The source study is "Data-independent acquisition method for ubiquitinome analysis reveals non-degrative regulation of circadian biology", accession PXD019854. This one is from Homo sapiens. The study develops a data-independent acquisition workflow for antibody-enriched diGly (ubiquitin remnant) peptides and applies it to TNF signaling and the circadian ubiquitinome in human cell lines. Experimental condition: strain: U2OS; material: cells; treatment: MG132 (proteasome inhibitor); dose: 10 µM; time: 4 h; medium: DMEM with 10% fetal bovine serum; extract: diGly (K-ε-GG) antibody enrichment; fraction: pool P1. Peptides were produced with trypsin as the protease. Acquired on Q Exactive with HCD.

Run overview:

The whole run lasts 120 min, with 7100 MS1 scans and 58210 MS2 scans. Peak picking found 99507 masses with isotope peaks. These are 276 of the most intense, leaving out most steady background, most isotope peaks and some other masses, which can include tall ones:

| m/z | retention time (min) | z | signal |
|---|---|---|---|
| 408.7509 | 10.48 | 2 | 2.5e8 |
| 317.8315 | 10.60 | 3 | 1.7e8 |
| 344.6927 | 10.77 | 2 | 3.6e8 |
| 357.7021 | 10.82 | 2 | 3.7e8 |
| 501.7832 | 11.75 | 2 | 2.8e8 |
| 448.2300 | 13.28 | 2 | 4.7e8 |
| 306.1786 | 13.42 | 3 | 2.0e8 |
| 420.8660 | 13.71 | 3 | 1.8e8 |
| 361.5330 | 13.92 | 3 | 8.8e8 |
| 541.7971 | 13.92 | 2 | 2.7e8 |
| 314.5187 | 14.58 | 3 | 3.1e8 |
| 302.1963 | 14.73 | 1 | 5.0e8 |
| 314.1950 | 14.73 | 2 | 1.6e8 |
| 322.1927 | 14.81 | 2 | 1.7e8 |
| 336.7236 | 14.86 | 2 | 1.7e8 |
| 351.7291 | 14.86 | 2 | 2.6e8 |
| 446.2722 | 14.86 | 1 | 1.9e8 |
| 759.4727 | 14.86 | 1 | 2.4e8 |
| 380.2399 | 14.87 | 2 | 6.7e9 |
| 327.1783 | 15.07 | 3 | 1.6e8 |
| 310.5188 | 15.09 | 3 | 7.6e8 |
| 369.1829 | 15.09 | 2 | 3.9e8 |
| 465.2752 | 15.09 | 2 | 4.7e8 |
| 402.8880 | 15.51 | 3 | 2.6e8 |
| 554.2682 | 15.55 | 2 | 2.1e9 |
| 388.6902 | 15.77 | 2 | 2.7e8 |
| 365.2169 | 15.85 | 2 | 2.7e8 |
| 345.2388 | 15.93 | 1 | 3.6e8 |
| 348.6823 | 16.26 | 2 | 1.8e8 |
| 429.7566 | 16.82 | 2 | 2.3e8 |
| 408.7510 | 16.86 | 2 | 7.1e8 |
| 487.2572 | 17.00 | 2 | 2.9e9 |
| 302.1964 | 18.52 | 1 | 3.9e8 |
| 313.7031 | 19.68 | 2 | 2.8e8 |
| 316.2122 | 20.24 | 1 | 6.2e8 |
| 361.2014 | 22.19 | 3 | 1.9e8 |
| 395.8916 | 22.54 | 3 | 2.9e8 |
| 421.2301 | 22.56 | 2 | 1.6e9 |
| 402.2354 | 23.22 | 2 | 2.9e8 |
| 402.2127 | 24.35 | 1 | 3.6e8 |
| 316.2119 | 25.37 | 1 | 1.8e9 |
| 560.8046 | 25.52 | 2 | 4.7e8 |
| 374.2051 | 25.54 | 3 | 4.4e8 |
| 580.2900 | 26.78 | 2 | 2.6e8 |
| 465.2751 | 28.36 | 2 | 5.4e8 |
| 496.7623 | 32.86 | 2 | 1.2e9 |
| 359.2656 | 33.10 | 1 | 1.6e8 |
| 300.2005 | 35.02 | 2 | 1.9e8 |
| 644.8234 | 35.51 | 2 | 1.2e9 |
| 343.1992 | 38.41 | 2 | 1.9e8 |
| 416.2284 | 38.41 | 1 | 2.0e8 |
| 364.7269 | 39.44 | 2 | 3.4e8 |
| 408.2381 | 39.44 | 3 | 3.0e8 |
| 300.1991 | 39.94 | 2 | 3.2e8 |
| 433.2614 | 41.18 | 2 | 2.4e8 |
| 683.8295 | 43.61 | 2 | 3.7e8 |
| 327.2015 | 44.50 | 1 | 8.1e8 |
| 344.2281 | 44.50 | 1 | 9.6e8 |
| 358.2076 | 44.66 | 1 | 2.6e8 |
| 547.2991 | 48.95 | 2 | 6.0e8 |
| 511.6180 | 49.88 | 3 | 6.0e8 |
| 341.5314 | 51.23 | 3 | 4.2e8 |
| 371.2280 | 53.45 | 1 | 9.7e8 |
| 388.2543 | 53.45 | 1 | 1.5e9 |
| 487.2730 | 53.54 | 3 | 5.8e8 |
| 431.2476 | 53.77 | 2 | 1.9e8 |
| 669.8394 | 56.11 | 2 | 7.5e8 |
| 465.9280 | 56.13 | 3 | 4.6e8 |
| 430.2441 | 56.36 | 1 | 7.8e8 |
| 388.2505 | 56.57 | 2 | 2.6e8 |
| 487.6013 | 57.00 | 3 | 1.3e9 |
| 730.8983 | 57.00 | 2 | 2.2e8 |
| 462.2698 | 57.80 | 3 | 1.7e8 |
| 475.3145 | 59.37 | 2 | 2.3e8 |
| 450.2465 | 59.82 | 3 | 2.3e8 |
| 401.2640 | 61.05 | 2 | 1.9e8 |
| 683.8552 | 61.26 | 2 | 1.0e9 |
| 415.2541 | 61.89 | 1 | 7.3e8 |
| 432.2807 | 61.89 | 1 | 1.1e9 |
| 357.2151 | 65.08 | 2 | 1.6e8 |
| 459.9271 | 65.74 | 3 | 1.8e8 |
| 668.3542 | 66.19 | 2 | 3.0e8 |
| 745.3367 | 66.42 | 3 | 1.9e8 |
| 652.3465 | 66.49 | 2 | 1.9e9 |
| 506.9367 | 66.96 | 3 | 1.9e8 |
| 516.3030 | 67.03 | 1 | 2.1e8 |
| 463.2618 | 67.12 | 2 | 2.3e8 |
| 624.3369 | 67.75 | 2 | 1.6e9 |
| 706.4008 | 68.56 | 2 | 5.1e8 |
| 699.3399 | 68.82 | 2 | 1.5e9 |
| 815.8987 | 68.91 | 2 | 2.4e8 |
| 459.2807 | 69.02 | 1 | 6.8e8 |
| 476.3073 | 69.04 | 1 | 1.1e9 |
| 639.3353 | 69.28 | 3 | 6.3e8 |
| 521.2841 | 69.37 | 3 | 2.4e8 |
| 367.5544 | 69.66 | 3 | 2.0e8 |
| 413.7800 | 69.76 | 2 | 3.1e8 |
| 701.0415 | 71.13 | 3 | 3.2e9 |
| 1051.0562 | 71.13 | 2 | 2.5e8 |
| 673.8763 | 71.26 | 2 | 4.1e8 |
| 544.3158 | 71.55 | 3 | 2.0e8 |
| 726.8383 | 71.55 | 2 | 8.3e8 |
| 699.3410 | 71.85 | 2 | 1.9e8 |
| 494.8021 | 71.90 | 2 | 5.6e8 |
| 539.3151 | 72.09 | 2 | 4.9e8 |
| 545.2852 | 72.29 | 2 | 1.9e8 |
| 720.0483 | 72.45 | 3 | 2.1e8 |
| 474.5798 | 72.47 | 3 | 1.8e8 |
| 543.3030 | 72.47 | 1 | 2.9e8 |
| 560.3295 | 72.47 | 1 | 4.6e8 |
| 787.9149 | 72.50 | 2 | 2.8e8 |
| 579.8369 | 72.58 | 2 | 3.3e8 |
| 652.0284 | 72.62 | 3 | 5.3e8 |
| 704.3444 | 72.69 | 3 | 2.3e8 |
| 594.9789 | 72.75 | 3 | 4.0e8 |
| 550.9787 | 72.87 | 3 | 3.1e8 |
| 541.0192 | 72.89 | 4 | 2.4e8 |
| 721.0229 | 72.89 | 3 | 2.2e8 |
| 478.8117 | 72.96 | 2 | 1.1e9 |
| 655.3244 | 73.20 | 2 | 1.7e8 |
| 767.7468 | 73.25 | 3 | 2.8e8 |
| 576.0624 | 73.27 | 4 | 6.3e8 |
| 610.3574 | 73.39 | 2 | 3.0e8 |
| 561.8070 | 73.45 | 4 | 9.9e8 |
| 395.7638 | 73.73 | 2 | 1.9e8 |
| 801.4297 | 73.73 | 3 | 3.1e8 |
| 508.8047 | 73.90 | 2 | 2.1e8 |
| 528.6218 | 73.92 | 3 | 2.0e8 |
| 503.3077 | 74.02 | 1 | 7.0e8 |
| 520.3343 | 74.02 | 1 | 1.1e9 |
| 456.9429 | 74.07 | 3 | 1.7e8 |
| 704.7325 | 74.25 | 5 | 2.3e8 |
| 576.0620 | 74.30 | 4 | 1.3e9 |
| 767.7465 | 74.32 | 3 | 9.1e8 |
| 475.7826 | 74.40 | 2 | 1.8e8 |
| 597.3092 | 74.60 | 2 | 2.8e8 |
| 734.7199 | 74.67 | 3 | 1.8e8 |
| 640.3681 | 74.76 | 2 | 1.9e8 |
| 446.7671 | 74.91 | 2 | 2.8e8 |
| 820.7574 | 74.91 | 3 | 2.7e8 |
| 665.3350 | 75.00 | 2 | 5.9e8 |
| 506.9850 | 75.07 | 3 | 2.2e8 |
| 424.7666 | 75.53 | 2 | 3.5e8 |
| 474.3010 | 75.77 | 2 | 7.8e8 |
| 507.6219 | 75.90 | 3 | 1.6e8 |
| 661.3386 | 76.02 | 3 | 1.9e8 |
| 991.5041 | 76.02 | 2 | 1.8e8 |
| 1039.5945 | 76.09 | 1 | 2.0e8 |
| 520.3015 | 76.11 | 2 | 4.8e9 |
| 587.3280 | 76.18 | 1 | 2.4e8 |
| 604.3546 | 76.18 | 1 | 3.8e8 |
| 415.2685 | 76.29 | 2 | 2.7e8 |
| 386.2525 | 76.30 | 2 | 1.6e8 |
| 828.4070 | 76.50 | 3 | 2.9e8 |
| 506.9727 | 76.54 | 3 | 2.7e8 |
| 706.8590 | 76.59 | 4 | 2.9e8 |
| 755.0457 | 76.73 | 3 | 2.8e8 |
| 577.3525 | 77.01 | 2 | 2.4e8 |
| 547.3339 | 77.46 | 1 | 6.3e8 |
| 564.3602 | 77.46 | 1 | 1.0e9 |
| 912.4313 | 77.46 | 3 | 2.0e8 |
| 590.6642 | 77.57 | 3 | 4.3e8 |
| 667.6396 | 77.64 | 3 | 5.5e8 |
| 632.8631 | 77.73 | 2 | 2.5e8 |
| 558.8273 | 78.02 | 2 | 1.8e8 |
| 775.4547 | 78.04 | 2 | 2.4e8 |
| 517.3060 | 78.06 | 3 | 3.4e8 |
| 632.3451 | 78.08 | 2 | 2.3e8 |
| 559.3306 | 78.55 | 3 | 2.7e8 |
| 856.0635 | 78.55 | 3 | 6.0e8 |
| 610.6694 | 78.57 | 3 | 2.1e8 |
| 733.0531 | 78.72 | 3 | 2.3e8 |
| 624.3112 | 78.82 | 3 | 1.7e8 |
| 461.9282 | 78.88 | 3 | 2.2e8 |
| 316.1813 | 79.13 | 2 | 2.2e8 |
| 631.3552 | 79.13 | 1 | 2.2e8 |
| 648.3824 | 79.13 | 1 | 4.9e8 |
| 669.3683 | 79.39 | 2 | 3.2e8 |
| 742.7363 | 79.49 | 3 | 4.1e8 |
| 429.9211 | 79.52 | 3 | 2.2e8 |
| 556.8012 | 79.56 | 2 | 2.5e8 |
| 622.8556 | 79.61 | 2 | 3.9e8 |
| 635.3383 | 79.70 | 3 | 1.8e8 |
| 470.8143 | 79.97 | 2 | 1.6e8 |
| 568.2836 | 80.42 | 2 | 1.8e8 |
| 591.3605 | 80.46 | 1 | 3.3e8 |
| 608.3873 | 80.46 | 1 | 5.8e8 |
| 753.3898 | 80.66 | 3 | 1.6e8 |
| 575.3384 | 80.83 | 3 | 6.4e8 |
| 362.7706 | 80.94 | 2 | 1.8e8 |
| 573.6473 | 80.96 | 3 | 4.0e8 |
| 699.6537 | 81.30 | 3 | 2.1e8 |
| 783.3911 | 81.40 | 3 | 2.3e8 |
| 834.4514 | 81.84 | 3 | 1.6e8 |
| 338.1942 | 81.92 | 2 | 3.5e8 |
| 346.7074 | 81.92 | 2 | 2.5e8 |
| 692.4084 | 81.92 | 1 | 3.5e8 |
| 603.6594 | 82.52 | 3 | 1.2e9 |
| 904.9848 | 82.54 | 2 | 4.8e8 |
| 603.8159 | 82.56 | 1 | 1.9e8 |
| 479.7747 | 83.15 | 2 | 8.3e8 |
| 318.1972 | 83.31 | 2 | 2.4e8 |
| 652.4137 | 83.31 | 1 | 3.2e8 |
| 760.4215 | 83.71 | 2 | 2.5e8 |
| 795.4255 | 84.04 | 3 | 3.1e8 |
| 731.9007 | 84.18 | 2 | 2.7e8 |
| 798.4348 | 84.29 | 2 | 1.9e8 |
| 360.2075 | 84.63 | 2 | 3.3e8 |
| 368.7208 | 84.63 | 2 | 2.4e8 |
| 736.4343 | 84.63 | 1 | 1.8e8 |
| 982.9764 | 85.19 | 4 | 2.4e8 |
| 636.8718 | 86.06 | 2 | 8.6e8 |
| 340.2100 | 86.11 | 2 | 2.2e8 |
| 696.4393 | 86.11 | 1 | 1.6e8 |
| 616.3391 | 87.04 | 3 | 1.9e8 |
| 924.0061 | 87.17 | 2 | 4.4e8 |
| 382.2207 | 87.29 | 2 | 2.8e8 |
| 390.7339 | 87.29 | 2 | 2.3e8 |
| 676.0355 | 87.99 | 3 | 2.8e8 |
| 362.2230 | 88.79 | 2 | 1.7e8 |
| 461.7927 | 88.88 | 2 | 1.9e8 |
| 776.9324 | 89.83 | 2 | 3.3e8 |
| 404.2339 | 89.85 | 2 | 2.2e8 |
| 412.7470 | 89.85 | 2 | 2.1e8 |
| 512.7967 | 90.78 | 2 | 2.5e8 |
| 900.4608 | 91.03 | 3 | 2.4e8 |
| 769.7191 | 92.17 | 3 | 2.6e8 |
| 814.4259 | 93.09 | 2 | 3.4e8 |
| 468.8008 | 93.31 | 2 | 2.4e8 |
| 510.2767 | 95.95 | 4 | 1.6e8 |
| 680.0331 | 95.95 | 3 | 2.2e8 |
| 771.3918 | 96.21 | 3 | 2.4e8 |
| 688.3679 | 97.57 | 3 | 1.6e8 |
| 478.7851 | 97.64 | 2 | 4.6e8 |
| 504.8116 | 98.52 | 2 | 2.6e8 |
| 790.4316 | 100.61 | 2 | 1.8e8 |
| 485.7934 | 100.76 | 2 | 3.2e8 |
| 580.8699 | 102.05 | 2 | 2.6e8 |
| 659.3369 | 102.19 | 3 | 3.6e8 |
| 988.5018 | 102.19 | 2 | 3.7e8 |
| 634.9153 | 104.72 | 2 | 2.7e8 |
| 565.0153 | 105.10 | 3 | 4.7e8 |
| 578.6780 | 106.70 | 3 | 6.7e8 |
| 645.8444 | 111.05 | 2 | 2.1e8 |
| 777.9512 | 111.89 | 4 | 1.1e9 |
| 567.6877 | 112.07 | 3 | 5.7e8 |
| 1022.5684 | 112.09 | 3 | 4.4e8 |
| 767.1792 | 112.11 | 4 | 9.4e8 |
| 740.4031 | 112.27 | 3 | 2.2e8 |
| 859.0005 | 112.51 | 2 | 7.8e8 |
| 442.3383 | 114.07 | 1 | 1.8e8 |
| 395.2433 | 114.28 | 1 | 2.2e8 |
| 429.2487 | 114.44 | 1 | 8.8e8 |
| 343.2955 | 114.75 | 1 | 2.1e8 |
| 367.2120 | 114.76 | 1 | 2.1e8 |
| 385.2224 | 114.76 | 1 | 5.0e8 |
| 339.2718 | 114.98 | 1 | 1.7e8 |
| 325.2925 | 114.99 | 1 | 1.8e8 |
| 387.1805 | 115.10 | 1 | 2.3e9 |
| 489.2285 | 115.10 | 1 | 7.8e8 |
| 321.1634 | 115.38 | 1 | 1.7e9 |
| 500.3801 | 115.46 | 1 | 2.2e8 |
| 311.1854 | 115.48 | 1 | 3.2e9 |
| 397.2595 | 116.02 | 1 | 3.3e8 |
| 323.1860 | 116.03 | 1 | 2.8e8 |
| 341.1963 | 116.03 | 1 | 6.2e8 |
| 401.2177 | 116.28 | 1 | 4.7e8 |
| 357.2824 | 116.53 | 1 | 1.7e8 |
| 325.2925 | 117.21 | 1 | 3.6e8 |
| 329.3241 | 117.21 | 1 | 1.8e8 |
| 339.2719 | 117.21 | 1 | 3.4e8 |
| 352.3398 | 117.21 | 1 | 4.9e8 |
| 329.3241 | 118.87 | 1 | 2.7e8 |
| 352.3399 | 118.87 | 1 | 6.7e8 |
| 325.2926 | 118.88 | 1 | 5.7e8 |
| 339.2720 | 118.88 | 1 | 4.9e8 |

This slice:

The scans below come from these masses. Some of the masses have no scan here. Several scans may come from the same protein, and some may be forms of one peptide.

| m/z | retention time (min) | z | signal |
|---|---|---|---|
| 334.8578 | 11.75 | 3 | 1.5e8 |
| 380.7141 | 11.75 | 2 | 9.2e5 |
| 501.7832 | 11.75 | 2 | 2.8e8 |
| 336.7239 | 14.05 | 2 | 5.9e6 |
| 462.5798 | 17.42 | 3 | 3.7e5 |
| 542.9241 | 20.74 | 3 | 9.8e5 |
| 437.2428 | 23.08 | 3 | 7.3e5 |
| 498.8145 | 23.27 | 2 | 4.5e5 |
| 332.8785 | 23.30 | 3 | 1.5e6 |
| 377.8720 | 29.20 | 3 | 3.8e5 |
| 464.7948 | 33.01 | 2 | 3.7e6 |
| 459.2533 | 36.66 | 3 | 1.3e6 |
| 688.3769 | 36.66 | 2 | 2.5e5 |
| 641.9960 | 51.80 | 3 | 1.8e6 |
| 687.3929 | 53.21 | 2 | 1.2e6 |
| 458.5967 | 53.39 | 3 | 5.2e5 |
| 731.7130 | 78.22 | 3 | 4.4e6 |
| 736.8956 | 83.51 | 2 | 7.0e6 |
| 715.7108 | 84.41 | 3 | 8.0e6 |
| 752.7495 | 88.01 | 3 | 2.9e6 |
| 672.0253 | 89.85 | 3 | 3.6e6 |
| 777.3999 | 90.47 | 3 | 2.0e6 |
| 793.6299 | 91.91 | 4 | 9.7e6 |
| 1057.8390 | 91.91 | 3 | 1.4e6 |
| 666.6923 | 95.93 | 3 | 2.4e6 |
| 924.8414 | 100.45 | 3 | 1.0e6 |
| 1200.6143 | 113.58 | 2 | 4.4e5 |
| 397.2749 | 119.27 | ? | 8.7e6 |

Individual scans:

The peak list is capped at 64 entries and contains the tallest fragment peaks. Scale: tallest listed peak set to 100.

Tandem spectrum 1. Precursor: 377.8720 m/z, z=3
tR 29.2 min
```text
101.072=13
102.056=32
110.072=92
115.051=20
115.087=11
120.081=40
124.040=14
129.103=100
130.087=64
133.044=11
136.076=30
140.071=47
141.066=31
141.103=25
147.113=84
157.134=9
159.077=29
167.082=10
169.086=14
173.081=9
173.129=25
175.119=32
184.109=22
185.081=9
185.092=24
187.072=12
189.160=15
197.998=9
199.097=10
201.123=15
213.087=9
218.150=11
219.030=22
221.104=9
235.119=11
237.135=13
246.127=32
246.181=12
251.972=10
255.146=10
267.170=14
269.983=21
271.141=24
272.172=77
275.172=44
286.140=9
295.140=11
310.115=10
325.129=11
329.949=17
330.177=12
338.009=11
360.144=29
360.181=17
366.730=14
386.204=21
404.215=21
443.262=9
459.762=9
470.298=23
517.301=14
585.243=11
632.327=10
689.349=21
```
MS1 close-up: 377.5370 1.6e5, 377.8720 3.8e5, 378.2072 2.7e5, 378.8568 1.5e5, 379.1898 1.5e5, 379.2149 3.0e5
Peaks accounted for:
immonium E	102.056
y1-H2O+	129.103
y1-NH3+	130.087
y1+	147.113
y2-NH3+	201.123
y2+	218.150
y3+	275.172
int LGD	286.140
b2+	330.177
y4-H2O+	386.204
y4+	404.215
b3+	443.262
y5+	517.301
y6+	632.327
y7+	689.349
Call: SK[GG]LGDLEGAK - 0.99

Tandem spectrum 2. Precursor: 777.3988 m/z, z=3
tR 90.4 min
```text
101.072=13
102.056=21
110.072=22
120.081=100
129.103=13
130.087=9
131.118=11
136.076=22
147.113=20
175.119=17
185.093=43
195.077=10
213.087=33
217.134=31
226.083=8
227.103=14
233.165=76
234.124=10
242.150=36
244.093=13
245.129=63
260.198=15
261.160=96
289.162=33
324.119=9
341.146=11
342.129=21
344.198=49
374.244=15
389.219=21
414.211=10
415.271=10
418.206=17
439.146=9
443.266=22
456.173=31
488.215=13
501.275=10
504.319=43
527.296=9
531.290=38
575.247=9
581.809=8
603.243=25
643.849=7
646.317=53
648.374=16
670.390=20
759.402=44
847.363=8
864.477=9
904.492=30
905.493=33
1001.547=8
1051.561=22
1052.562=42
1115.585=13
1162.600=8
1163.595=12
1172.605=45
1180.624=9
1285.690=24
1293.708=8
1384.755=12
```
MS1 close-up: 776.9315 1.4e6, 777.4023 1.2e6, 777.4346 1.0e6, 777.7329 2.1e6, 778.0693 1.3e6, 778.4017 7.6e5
Peaks accounted for:
immonium E	102.056
immonium F	120.081
y1+	175.119
a2+	185.093
b2-H2O+	195.077
b2+	213.087
int FP-CO	217.134
int EN-H2O	226.083
int PE	227.103
int EN	244.093
int FP	245.129
y2+	289.162
b3-H2O+	324.119
int PEN	341.146
b3+	342.129
int PFV	344.198
int GNK[GG]	414.211
y3+	418.206
b4-NH3+	439.146
int PFVV	443.266
b4+	456.173
int PENF	488.215
y7++	501.275
int LGNK[GG]	527.296
y4+	531.290
a5+	575.247
b5+	603.243
y5+	646.317
y6+	759.402
b7+	847.363
y14++	864.477
y7+	1001.547
y8+	1115.585
y9+	1172.605
y10+	1285.690
y11+	1384.755
Call: DPENFPFVVLGNK[GG]IDLENR - 0.99

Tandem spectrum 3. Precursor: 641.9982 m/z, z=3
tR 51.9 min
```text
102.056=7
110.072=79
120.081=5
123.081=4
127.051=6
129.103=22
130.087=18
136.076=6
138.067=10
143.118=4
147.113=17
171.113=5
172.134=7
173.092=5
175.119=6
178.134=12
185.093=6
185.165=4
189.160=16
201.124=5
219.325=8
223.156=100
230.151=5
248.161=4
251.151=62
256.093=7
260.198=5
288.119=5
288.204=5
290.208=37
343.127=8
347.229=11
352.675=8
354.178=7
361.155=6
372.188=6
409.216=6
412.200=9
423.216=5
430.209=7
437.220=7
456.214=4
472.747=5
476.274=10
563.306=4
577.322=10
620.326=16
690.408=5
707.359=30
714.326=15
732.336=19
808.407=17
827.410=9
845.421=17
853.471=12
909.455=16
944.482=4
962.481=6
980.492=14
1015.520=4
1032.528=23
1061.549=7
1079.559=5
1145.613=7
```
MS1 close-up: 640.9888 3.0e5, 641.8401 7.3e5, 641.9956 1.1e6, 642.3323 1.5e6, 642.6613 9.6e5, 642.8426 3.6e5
Peaks accounted for:
a1+	102.056
y1-H2O+	129.103
y1-NH3+	130.087
y1+	147.113
y2+	260.198
y3+	347.229
int SC[Carbamidomethyl]L	361.155
b2+	372.188
b6++	423.216
b7++	472.747
y4+	476.274
y5+	563.306
y6+	620.326
y7+	707.359
b5-H2O+	714.326
b5+	732.336
y8+	808.407
b6-H2O+	827.410
b6+	845.421
y9+	909.455
b7+	944.482
y10-H2O+	962.481
y10+	980.492
b8+	1015.520
y11-H2O+	1061.549
y11+	1079.559
Call: EK[GG]SC[Carbamidomethyl]LIVATTSGSESIK - 0.99

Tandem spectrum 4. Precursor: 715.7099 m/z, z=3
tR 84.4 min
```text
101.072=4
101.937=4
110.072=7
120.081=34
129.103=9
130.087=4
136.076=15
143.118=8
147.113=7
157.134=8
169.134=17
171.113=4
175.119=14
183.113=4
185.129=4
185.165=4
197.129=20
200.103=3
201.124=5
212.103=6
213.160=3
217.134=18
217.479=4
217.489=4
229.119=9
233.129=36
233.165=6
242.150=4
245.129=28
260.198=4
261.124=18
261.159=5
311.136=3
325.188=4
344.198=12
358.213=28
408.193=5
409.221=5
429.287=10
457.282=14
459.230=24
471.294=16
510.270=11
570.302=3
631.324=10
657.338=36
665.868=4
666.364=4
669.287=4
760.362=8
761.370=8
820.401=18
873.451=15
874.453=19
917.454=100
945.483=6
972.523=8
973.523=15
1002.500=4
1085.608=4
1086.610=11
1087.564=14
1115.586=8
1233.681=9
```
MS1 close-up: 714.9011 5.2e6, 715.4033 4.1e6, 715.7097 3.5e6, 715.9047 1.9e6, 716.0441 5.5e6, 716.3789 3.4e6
Peaks accounted for:
immonium Q	101.072
immonium F	120.081
immonium Y	136.076
int IG-CO	143.118
int AI-CO	157.134
int IG	171.113
y1+	175.119
int AI	185.129
int GAA	200.103
a2+	201.124
b2+	229.119
int PY-CO	233.129
int AIG	242.150
int PY	261.124
int PYF	408.193
y3+	409.221
y7++	459.230
y4+	510.270
y5+	657.338
y6+	820.401
y7+	917.454
b8+	945.483
y9+	1087.564
b10+	1115.586
Call: LDFK[GG]QGAAIGIPYFTAYR - 0.99
Further peaks fit a co-eluting peptide: VPFLVLEC[Carbamidomethyl]PNLK, 2+, precursor 714.90. Ions: y1+ 147.113, b2+ 197.129, y2+ 260.198, b3+ 344.198, b4+ 457.282, y4+ 471.294, y5+ 631.324, y7+ 873.451, y8+ 972.523, y9+ 1085.608

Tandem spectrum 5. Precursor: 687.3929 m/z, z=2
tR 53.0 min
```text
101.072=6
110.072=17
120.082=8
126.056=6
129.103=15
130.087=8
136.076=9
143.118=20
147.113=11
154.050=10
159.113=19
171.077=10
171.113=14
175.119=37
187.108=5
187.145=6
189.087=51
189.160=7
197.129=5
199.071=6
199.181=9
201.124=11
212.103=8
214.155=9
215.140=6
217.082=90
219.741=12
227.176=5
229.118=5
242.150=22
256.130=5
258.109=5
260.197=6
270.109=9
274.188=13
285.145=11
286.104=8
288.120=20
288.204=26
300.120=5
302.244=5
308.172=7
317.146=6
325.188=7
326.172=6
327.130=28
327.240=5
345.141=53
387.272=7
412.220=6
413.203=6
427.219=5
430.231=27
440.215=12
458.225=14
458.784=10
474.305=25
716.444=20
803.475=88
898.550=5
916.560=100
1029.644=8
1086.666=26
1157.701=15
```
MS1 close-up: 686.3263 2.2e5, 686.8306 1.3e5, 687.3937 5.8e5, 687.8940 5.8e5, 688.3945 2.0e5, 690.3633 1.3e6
Peaks accounted for:
int GI-CO	143.118
int GI	171.113
y1+	175.119
a2+	189.087
b2-H2O+	199.071
int II-CO	199.181
int IS	201.124
b2+	217.082
int II	227.176
int AGI	242.150
int EAG	258.109
b3-H2O+	270.109
y2+	274.188
b3+	288.120
a4+	317.146
b4-H2O+	327.130
b4+	345.141
y3+	387.272
a5+	430.231
b5-H2O+	440.215
b5+	458.225
y7++	458.784
y4+	474.305
y5+	716.444
y6+	803.475
y7-H2O+	898.550
y7+	916.560
y8+	1029.644
y9+	1086.666
y10+	1157.701
Call: SEAGIISK[GG]SLVR - 0.99

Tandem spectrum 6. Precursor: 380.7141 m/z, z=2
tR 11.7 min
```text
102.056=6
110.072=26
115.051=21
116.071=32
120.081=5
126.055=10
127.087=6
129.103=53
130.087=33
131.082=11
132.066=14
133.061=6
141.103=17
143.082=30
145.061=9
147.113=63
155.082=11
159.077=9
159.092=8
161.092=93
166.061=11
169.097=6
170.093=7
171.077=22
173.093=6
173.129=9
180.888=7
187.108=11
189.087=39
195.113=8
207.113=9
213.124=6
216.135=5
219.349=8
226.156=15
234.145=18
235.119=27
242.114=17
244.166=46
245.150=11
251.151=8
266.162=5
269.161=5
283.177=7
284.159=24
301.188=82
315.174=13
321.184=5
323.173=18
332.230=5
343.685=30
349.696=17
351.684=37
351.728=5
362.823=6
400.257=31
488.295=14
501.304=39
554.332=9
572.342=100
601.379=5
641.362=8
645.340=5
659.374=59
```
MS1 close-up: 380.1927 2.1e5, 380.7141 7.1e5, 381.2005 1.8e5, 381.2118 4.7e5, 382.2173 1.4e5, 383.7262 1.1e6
Peaks accounted for:
int GP-CO	127.087
y1-H2O+	129.103
y1-NH3+	130.087
int SA-CO	131.082
y1+	147.113
int GP	155.082
int SA	159.077
a2+	161.092
b2-H2O+	171.077
int AT	173.093
b2+	189.087
y2-H2O+	226.156
b3-H2O+	242.114
y2+	244.166
y3-H2O+	283.177
y3-NH3+	284.159
y3+	301.188
y7-H2O++	321.184
y4+	400.257
y5+	501.304
y6-H2O+	554.332
y6+	572.342
y7-H2O+	641.362
y7+	659.374
Call: TSATVGPK - 0.99

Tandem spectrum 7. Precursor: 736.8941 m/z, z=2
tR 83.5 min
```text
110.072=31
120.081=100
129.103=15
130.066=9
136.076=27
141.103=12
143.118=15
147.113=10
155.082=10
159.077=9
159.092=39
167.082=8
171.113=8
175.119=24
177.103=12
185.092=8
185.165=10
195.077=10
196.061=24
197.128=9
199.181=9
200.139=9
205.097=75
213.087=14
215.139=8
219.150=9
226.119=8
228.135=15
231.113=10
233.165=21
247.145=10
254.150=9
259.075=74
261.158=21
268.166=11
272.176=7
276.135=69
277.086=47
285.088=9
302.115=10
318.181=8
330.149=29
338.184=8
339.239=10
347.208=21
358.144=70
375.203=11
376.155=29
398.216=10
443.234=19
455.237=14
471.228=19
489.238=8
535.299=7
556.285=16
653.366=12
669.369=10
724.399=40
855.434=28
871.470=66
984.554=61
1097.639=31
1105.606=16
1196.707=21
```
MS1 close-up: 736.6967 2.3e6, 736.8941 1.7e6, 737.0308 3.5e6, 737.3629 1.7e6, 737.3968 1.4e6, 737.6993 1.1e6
Peaks accounted for:
immonium F	120.081
immonium Y	136.076
y1+	175.119
int TI-H2O	197.128
b2-CH4SO+	213.087
int TI	215.139
b2-H2O+	259.075
b2+	277.086
y2+	338.184
b3-H2O+	358.144
b3+	376.155
b4-H2O+	471.228
b4+	489.238
y5+	653.366
y6+	724.399
y7+	871.470
y8+	984.554
y9+	1097.639
y10+	1196.707
Call: EM[Oxidation]VILFATTIYR - 0.99
Further peaks fit a co-eluting peptide: FGAVFLWDSGSSVGEITGHNK, 3+, precursor 736.69. Ions: y1+ 147.113, b2+ 205.097, y2+ 261.158, b3+ 276.135, b4+ 375.203, y3+ 398.216, y4+ 455.237, y5+ 556.285, y6+ 669.369, y8+ 855.434

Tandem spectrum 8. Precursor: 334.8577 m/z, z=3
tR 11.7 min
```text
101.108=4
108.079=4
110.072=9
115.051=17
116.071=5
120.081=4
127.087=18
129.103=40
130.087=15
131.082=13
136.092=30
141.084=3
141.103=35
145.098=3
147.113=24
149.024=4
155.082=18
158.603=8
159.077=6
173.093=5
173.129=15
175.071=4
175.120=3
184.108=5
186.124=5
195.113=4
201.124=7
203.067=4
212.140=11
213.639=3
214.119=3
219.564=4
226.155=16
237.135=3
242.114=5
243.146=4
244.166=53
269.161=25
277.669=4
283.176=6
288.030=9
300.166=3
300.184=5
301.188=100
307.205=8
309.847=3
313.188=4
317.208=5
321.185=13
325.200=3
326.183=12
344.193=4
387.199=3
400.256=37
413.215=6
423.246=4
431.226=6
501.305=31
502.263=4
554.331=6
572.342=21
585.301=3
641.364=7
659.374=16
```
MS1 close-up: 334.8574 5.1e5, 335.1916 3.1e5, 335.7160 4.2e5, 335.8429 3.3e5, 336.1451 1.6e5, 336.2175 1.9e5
Against scan 6, the neutral mass is about 242.14 Da heavier. The peaks in common include scan 6's y1+, y2+, y3+, y4+, y5+, y6+ and y7+. Moved by the same mass: scan 6's b2+ to 431.226 (b3+ here).
Peaks accounted for:
immonium K	101.108
int GP-CO	127.087
y1-H2O+	129.103
y1-NH3+	130.087
int SA-CO	131.082
int AT-CO	145.098
y1+	147.113
int GP	155.082
int SA	159.077
int AT	173.093
int TV-CO	173.129
int TV	201.124
y2-H2O+	226.155
y2+	244.166
y6-H2O++	277.669
y3-H2O+	283.176
y3+	301.188
y7-H2O++	321.185
b2-H2O+	326.183
b2+	344.193
y4+	400.256
b3-H2O+	413.215
b3+	431.226
y5+	501.305
b4+	502.263
y6-H2O+	554.331
y6+	572.342
b5-H2O+	585.301
y7-H2O+	641.364
y7+	659.374
Call: K[GG]TSATVGPK - 0.99

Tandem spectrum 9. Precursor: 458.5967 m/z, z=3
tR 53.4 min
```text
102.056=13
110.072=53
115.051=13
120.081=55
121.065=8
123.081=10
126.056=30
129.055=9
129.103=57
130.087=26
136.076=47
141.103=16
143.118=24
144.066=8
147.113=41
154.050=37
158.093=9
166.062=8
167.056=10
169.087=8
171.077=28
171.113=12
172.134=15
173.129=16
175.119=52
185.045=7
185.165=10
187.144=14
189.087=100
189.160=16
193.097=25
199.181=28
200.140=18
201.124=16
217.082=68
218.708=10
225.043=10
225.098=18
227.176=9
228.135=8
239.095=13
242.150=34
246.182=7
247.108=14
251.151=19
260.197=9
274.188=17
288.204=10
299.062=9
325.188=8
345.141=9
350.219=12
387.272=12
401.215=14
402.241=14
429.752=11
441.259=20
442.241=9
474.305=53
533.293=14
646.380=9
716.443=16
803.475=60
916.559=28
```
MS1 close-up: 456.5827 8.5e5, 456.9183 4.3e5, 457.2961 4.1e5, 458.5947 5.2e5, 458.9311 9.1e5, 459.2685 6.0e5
The same neutral mass as scan 5, at another charge and at about the same time. The peaks in common include that scan's b4+, y1+, y2+, y3+, y4+, y5+, y6+ and y7+.
Peaks accounted for:
immonium E	102.056
y1-NH3+	158.093
y1+	175.119
a2+	189.087
b2+	217.082
int AGI	242.150
y2+	274.188
b4+	345.141
y3+	387.272
y6++	402.241
y4+	474.305
y5+	716.443
y6+	803.475
y7+	916.559
Call: SEAGIISK[GG]SLVR - 0.99

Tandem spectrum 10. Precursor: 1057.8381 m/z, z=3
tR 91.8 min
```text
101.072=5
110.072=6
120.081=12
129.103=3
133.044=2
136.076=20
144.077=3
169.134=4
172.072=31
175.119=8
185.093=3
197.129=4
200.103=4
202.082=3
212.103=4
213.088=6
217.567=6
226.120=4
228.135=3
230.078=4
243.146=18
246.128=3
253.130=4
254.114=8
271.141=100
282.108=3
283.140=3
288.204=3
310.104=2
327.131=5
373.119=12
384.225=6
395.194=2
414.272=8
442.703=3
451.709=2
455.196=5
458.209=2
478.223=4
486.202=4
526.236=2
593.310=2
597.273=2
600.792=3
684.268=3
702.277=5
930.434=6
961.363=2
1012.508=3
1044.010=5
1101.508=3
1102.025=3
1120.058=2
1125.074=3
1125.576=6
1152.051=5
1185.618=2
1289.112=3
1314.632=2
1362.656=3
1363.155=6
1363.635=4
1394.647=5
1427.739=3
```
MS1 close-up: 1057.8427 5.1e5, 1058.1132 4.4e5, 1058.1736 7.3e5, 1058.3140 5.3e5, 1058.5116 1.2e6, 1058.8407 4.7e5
Peaks accounted for:
immonium H	110.072
immonium C(cam)	133.044
a2+	144.077
b2+	172.072
y1+	175.119
int PD-CO	185.093
int PD	213.088
a3+	243.146
b3-H2O+	253.130
b3-NH3+	254.114
b3+	271.141
y2+	288.204
int PDC[Carbamidomethyl]	373.119
b4+	384.225
int LPDC[Carbamidomethyl]	486.202
y8++	593.310
int PDC[Carbamidomethyl]LTD	702.277
y17++	1044.010
y19++	1152.051
y8+	1185.618
y23-CH4SO++	1362.656
y23-CH4SO++ 13C	1363.155
y23++	1394.647
y10+	1427.739
Call: NGVLPDC[Carbamidomethyl]LTDGSDVVSDLEHEEM[Oxidation]K[GG]ILR - 0.90

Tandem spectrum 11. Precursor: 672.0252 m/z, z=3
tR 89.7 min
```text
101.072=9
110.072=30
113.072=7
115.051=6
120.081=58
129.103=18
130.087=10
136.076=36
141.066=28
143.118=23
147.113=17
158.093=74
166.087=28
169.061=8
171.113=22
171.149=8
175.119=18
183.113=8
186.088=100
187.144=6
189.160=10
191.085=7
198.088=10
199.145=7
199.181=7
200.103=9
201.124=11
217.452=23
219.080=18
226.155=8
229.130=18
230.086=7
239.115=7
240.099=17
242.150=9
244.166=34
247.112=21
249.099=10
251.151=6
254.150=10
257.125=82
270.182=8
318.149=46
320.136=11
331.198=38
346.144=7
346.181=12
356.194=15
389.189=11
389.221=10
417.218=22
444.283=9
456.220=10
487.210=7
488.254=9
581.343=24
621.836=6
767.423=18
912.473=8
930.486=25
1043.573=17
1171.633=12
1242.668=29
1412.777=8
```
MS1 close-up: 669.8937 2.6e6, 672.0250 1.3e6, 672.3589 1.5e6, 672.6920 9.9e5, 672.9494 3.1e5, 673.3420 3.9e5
Peaks accounted for:
immonium Q	101.072
immonium H	110.072
y1-H2O+	129.103
y1-NH3+	130.087
immonium Y	136.076
int AV-CO	143.118
y1+	147.113
a2+	158.093
b2-NH3+	169.061
int AV	171.113
int VV-CO	171.149
int IS-H2O	183.113
b2+	186.088
int M[Oxidation]A-CO	191.085
int VV	199.145
int AQ	200.103
int IS	201.124
int M[Oxidation]A	219.080
y2-H2O+	226.155
a3+	229.130
b3-H2O+	239.115
b3-NH3+	240.099
int QL	242.150
y2+	244.166
int VM[Oxidation]	247.112
int HI	251.151
b3+	257.125
int AVV	270.182
int VM[Oxidation]A	318.149
y3+	331.198
int VVM[Oxidation]	346.181
b4+	356.194
int M[Oxidation]AVA	389.189
int AVVM[Oxidation]	417.218
y4+	444.283
int YWH	487.210
y5+	581.343
y10++	621.836
y6+	767.423
y7-H2O+	912.473
y7+	930.486
y8+	1043.573
y9+	1171.633
y10+	1242.668
y12+	1412.777
Call: NAAVVM[Oxidation]AVAQLYWHISPK - 0.99

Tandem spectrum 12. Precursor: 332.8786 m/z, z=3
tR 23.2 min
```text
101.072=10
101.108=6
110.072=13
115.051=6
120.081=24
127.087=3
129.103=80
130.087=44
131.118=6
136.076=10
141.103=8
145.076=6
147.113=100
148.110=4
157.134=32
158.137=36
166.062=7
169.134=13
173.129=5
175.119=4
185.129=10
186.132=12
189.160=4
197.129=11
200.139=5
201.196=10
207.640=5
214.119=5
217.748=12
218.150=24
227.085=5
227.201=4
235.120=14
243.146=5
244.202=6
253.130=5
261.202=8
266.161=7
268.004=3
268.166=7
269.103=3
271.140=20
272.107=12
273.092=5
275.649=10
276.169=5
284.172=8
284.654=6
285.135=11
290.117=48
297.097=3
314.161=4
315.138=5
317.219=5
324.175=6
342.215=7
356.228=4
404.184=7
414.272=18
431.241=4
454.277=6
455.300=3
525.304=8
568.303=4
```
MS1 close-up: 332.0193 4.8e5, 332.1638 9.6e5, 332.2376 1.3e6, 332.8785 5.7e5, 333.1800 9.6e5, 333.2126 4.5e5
Peaks accounted for:
immonium Q	101.072
immonium K	101.108
y1-H2O+	129.103
y1-NH3+	130.087
y1+	147.113
y2-H2O+	200.139
y4++	207.640
y2+	218.150
int PVA	268.166
y3+	317.219
b2+	342.215
y4+	414.272
b3+	455.300
y5-NH3+	525.304
Call: VK[GG]IQPVAK - 0.99

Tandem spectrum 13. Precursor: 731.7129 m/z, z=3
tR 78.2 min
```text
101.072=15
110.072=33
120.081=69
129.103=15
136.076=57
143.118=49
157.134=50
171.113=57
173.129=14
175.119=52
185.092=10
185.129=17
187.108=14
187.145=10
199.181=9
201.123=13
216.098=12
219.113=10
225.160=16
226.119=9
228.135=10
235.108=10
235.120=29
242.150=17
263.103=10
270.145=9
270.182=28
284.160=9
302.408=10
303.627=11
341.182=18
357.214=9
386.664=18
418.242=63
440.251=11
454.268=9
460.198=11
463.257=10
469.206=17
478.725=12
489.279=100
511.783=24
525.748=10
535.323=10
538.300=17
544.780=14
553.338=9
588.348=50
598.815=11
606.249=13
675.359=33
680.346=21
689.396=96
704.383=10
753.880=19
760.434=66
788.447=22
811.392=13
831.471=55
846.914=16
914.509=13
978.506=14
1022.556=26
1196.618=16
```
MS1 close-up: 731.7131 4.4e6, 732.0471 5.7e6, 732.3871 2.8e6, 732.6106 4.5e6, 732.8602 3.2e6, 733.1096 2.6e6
Peaks accounted for:
immonium Q	101.072
a2+	143.118
b2+	171.113
int TV-CO	173.129
y1+	175.119
int VS	187.108
int TV	201.123
int QS	216.098
int VAG	228.135
int LQ	242.150
b3+	270.182
b4+	357.214
y4+	418.242
b5-H2O+	440.251
y5+	489.279
y11-H2O++	544.780
b6-H2O+	553.338
y6+	588.348
y7+	689.396
y8+	760.434
y9+	831.471
y10-CH4SO+	914.509
y10+	978.506
Call: GLVSTLQSATEQM[Oxidation]AATVAGSVR - 0.99
Further peaks fit a co-eluting peptide: ALPHSHM[Oxidation]PSFLADFYSSPHLHSLYR, 4+, precursor 732.36. Ions: b2+ 185.129, y4+ 538.300, y5+ 675.359, y6+ 788.447, y8+ 1022.556, y10+ 1196.618

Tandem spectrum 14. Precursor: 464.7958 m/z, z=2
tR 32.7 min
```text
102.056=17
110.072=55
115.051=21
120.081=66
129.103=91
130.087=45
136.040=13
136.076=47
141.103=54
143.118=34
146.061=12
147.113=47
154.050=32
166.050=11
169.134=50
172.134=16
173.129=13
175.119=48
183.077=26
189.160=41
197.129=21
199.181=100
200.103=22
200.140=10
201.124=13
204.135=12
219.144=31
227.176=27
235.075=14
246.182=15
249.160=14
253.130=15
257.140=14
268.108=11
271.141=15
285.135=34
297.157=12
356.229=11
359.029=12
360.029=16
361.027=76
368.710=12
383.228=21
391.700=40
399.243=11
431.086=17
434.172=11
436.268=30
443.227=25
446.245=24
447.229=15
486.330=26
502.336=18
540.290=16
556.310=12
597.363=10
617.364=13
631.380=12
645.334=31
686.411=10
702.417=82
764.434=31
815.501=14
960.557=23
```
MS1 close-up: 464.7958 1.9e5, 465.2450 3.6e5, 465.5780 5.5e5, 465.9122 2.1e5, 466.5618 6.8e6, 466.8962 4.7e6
Peaks accounted for:
immonium E	102.056
y1-H2O+	129.103
y1-NH3+	130.087
y1+	147.113
a2+	199.181
b2+	227.176
b6-NH3++	383.228
int AEK[GG]	443.227
y3+	502.336
int LAEK[GG]	556.310
y4+	631.380
y5+	702.417
y6+	815.501
Call: LLAEK[GG]LK - 0.80 / ILAEK[GG]LK - 0.20

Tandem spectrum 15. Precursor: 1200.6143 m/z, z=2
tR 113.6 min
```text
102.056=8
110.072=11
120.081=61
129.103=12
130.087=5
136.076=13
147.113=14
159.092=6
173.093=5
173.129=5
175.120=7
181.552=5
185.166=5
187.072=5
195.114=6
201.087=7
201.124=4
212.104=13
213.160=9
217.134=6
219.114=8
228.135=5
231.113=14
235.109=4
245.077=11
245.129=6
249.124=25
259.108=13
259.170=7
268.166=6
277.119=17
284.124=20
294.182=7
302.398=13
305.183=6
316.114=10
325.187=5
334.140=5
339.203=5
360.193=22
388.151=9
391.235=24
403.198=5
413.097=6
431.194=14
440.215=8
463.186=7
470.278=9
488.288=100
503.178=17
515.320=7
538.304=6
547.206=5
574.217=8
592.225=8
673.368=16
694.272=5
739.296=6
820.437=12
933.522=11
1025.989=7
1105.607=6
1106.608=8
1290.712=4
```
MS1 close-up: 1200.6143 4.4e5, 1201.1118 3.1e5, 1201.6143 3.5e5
Peaks accounted for: no ion series assigned
Call: unknown

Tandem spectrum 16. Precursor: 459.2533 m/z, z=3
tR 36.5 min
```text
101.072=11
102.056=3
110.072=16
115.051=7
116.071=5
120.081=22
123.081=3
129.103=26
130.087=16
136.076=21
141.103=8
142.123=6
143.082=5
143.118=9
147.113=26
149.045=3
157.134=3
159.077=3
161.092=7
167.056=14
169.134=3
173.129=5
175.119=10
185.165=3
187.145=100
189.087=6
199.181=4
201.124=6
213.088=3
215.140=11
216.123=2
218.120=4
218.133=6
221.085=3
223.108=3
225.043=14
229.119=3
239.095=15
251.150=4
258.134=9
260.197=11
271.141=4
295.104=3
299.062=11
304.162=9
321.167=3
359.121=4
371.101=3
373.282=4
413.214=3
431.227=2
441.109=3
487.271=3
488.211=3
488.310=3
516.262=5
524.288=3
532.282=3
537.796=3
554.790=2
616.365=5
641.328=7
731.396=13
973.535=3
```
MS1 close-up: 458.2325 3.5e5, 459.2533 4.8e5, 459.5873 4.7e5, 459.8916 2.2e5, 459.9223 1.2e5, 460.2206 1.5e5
Peaks accounted for:
immonium Q	101.072
y1-H2O+	129.103
y1-NH3+	130.087
y1+	147.113
y3++	187.145
b2+	215.140
y2+	260.197
int DQD	359.121
y3+	373.282
int STK[GG]-H2O	413.214
int STK[GG]	431.227
y7++	487.271
y4+	488.310
y8++	537.796
y5+	616.365
y6+	731.396
y7+	973.535
Call: TISTK[GG]DQDLIK - 0.99

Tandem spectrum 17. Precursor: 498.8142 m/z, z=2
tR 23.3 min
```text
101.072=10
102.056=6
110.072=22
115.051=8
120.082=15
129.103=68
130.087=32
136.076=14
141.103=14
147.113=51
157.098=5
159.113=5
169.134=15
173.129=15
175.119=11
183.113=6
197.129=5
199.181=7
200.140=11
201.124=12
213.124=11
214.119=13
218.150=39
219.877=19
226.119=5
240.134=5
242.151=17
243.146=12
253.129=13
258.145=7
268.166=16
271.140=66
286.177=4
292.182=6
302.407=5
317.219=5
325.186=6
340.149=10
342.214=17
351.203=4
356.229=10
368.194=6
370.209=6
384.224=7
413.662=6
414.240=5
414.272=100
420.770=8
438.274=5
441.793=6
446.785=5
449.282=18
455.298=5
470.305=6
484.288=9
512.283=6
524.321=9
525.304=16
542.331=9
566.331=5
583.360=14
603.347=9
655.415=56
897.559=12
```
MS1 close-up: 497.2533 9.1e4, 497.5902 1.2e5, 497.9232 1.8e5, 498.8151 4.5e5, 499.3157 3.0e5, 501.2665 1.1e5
Same neutral mass as scan 12, at another charge and at about the same time. The peaks in common include scan 12's b2+, b3+, y1+, y2+, y3+ and y4+.
Peaks accounted for:
immonium Q	101.072
y1-H2O+	129.103
y1-NH3+	130.087
y1+	147.113
int PV-CO	169.134
int PV	197.129
y2-H2O+	200.140
y2-NH3+	201.124
y2+	218.150
int QP	226.119
int IQ	242.151
int PVA	268.166
b4++	292.182
y3+	317.219
b2-NH3+	325.186
b2+	342.214
int K[GG]I	356.229
y4+	414.272
b3-NH3+	438.274
y7++	449.282
b3+	455.298
int K[GG]IQ	484.288
y5-NH3+	525.304
y5+	542.331
b4-NH3+	566.331
b4+	583.360
y6+	655.415
y7+	897.559
Call: VK[GG]IQPVAK - 0.99

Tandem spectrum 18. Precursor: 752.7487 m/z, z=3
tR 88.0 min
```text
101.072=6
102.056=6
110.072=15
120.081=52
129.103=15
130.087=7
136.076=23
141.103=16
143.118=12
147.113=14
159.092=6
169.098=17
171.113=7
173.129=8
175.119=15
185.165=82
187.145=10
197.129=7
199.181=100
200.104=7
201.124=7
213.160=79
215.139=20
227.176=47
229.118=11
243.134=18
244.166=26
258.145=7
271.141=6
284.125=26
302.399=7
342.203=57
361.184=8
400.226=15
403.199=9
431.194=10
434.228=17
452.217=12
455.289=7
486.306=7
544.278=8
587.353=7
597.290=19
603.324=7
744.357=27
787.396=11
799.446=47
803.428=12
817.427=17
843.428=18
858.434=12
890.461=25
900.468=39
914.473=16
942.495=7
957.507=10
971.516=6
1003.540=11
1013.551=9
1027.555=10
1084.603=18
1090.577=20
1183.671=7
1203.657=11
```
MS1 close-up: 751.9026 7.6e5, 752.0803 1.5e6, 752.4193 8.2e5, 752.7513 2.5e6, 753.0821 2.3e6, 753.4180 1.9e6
Peaks accounted for:
immonium E	102.056
immonium F	120.081
y1-H2O+	129.103
y1-NH3+	130.087
y1+	147.113
a2+	185.165
b2+	213.160
y2+	244.166
int PAD	284.125
b3+	342.203
int PADF	431.194
int PAPAD	452.217
b4+	455.289
y3+	486.306
int PADFL	544.278
y4+	587.353
y6+	803.428
y14++	817.427
y7+	890.461
y8+	1003.540
y9+	1090.577
y10+	1203.657
Call: IVELPAPADFLSLSSETK[GG]PK - 0.90

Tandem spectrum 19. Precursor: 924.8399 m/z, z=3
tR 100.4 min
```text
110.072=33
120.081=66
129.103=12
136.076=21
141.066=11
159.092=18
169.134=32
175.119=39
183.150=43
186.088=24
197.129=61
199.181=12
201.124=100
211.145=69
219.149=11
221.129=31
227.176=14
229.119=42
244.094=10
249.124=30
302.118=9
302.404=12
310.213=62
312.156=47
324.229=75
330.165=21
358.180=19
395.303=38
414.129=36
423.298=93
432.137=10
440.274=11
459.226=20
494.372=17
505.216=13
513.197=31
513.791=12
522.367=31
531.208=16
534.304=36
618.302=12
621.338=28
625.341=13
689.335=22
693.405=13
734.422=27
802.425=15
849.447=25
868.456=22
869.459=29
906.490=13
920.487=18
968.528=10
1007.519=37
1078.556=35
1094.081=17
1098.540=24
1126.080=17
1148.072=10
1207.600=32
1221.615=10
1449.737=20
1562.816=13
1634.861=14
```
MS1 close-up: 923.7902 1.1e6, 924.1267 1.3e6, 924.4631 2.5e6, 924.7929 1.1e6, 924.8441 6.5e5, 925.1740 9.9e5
Peaks accounted for:
immonium Y	136.076
a2+	169.134
y1+	175.119
b2+	197.129
b3+	310.213
int PII	324.229
int PIM[Oxidation]	358.180
a4+	395.303
b4+	423.298
a5+	494.372
int PIM[Oxidation]M[Oxidation]	505.216
b5+	522.367
y4+	534.304
int PIM[Oxidation]M[Oxidation]L	618.302
y5+	621.338
int PIM[Oxidation]M[Oxidation]LA	689.335
y6+	734.422
y7+	849.447
y8+	920.487
y9+	1007.519
y10+	1078.556
y19-CH4SO++	1094.081
y19++	1126.080
y11+	1207.600
y12+	1449.737
y13+	1562.816
Call: VPIIVPIM[Oxidation]M[Oxidation]LAIK[GG]EASADLSPYVR - 0.99

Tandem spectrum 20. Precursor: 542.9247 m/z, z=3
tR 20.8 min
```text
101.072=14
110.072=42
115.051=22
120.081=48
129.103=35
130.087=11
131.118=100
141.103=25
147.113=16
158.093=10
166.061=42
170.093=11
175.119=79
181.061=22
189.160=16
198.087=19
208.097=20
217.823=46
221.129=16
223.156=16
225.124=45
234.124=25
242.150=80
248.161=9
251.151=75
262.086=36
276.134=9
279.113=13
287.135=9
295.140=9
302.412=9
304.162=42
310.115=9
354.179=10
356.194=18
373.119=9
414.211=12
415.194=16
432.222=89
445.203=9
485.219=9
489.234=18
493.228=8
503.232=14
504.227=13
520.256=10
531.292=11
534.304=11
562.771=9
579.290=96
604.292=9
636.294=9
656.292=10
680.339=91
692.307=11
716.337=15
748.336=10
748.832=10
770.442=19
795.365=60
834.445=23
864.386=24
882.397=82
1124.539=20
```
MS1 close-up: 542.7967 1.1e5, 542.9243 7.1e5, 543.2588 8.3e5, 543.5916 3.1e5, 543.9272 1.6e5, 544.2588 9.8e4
Peaks accounted for:
immonium Q	101.072
immonium F	120.081
y1-NH3+	158.093
y1+	175.119
b2-NH3+	225.124
b2+	242.150
int NM[Oxidation]	262.086
int FQ	276.134
y2-NH3+	287.135
y2+	304.162
b3+	356.194
y3-H2O+	414.211
y3-NH3+	415.194
y3+	432.222
int K[GG]SD	445.203
b4-H2O+	485.219
b4+	503.232
int NM[Oxidation]K[GG]	504.227
y8++	562.771
y4+	579.290
y9-CH4SO++	604.292
y9++	636.294
y5+	680.339
y11-H2O++	748.336
y11-NH3++	748.832
y6+	795.365
y7-H2O+	864.386
y7+	882.397
y8+	1124.539
Call: LQNM[Oxidation]K[GG]SDTFQER - 0.99

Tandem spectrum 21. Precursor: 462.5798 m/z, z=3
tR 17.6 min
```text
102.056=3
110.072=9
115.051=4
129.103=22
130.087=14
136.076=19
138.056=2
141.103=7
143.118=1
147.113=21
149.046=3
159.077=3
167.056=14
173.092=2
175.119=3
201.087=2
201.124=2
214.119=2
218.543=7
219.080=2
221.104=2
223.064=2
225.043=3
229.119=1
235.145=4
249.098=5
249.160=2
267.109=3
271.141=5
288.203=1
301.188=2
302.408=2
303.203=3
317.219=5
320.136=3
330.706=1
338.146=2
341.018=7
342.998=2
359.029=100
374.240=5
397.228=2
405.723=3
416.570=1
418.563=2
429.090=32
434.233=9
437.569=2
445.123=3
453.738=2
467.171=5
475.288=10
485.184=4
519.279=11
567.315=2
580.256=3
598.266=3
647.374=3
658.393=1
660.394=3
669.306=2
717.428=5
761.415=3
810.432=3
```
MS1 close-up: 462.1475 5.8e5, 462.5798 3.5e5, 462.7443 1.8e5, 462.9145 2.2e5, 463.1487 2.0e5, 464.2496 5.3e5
Peaks accounted for:
a1+	102.056
immonium H	110.072
y1-H2O+	129.103
y1-NH3+	130.087
y1+	147.113
b2-H2O+	249.098
b2+	267.109
y3+	303.203
b3-H2O+	320.136
b3+	338.146
y4+	374.240
b4-H2O+	467.171
y5+	475.288
b4+	485.184
b5-H2O+	580.256
b5+	598.266
b6+	669.306
y6+	717.428
Call: EHAM[Oxidation]LAK[GG]TAGVK - 0.99

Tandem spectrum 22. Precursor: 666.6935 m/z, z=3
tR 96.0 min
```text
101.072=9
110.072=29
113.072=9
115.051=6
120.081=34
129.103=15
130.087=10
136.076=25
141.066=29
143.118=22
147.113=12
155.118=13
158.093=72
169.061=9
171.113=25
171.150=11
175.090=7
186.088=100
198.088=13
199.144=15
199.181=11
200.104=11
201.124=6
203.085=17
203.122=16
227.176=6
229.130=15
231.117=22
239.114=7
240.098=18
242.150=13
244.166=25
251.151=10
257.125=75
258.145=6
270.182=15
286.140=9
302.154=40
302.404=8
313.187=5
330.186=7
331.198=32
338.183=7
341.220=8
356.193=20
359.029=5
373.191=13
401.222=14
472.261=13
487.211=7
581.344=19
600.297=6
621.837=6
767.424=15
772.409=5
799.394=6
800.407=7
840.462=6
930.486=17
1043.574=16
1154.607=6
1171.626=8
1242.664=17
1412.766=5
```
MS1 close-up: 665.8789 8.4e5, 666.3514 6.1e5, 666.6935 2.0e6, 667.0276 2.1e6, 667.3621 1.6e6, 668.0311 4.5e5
Compared with scan 11, the neutral mass is about 16.00 Da lighter. Recurring here: that scan's y5+, y6+, y7+, y8+, y9+, y10+, y10++ and y12+.
Peaks accounted for:
immonium Q	101.072
immonium H	110.072
y1-H2O+	129.103
y1-NH3+	130.087
immonium Y	136.076
int AV-CO	143.118
y1+	147.113
a2+	158.093
b2-NH3+	169.061
int AV	171.113
int VV-CO	171.150
int MA-CO	175.090
b2+	186.088
int VV	199.144
int AQ	200.104
int IS	201.124
int MA	203.085
int VM-CO	203.122
a3+	229.130
int VM	231.117
b3-H2O+	239.114
b3-NH3+	240.098
int QL	242.150
y2+	244.166
int HI	251.151
b3+	257.125
int AVV	270.182
int VMA	302.154
y3-H2O+	313.187
int VVM	330.186
y3+	331.198
b4-H2O+	338.183
int AAVV	341.220
b4+	356.193
int MAVA	373.191
int AVVM	401.222
int YWH	487.211
y5+	581.344
int LYWH	600.297
y10++	621.837
y6+	767.424
y13++	772.409
y7+	930.486
y8+	1043.574
y9-NH3+	1154.607
y9+	1171.626
y10+	1242.664
y12+	1412.766
Call: NAAVVMAVAQLYWHISPK - 0.99

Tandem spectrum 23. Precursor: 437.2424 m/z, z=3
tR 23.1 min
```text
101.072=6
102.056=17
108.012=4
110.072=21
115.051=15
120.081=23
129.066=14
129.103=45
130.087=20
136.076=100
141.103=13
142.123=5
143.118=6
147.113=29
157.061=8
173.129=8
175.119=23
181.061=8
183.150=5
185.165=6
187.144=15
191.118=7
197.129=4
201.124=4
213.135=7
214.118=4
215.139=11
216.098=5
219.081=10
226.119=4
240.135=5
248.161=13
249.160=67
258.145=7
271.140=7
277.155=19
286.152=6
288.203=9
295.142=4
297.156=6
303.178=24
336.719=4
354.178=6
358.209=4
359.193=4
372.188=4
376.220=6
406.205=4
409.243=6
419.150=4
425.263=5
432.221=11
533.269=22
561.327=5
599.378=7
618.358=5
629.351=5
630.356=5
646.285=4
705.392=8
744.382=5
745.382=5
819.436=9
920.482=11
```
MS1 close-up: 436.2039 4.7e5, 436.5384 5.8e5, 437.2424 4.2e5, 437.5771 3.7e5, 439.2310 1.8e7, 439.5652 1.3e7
Peaks accounted for:
immonium Q	101.072
y1-H2O+	129.103
y1-NH3+	130.087
immonium Y	136.076
y1+	147.113
y2+	248.161
a2+	249.160
b2+	277.155
y3-H2O+	358.209
y3-NH3+	359.193
y3+	376.220
y4+	618.358
y5+	705.392
y6+	819.436
y7+	920.482
Call: LYLTNSK[GG]QTK - 0.99

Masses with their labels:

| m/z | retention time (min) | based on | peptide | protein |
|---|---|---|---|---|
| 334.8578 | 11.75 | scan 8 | K[GG]TSATVGPK | H2AX |
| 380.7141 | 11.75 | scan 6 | TSATVGPK | H2AX |
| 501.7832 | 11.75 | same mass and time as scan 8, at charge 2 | K[GG]TSATVGPK | H2AX |
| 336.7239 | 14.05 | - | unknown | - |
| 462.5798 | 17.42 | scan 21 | EHAM[Oxidation]LAK[GG]TAGVK | GSPT2 (or a close relative) |
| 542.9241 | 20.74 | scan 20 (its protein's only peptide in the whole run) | LQNM[Oxidation]K[GG]SDTFQER | SPEF2 (rests on one peptide) |
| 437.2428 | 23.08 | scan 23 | LYLTNSK[GG]QTK | AP3B1 (or a close relative) |
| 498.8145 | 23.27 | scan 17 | VK[GG]IQPVAK | EDC4 |
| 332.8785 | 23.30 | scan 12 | VK[GG]IQPVAK | EDC4 |
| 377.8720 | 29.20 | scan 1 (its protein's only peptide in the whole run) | SK[GG]LGDLEGAK | PTCD1 (rests on one peptide) |
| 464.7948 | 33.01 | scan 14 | LLAEK[GG]LK (I or L uncertain) | CFAP36 (or a close relative) |
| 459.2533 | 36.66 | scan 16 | TISTK[GG]DQDLIK | UBR1 |
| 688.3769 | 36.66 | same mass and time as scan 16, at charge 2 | TISTK[GG]DQDLIK | UBR1 |
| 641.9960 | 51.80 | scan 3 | EK[GG]SC[Carbamidomethyl]LIVATTSGSESIK | UBR1 |
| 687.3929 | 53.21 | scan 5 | SEAGIISK[GG]SLVR | AP3B1 |
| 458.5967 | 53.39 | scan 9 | SEAGIISK[GG]SLVR | AP3B1 |
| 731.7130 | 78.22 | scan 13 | GLVSTLQSATEQM[Oxidation]AATVAGSVR | EDC4 |
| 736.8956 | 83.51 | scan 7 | EM[Oxidation]VILFATTIYR | UBR1 |
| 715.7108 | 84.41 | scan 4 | LDFK[GG]QGAAIGIPYFTAYR | CRYZ |
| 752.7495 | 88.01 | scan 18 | IVELPAPADFLSLSSETK[GG]PK | EDC4 |
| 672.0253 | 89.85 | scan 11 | NAAVVM[Oxidation]AVAQLYWHISPK | AP3B1 |
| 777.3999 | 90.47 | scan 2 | DPENFPFVVLGNK[GG]IDLENR | RAB7A |
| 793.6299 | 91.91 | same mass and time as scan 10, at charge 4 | NGVLPDC[Carbamidomethyl]LTDGSDVVSDLEHEEM[Oxidation]K[GG]ILR | CFAP36 |
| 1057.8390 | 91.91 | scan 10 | NGVLPDC[Carbamidomethyl]LTDGSDVVSDLEHEEM[Oxidation]K[GG]ILR | CFAP36 |
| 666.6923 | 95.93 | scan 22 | NAAVVMAVAQLYWHISPK | AP3B1 |
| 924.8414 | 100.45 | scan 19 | VPIIVPIM[Oxidation]M[Oxidation]LAIK[GG]EASADLSPYVR | AP3B1 |
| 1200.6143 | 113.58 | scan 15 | unknown | - |
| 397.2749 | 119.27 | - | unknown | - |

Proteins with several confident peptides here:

- Scans 3, 7 and 16: 3 peptides of E3 ubiquitin-protein ligase UBR1 (UBR1, Q8IWV7). These scans cover residues 724-734, 990-1006 and 1292-1303 of its 1749 residues.
- Scans 5, 9, 11, 19, 22 and 23: 4 peptides of AP-3 complex subunit beta-1 (AP3B1, O00203). These scans cover residues 144-167, 312-341 and 543-552 of its 1094 residues. 1 of the peptides could also come from a close relative.
- Scans 6 and 8: 2 peptides of Histone H2AX (H2AX, P16104). These scans cover residues 120-128 of its 143 residues.
- Scans 10 and 14: 2 peptides of Cilia- and flagella-associated protein 36 (CFAP36, Q96G28). These scans cover residues 132-158 and 330-336 of its 342 residues. 1 of the peptides could also come from a close relative.
- Scans 12, 13, 17 and 18: 3 peptides of Enhancer of mRNA-decapping protein 4 (EDC4, Q6P2E9). These scans cover residues 118-125, 572-591 and 1176-1197 of its 1401 residues.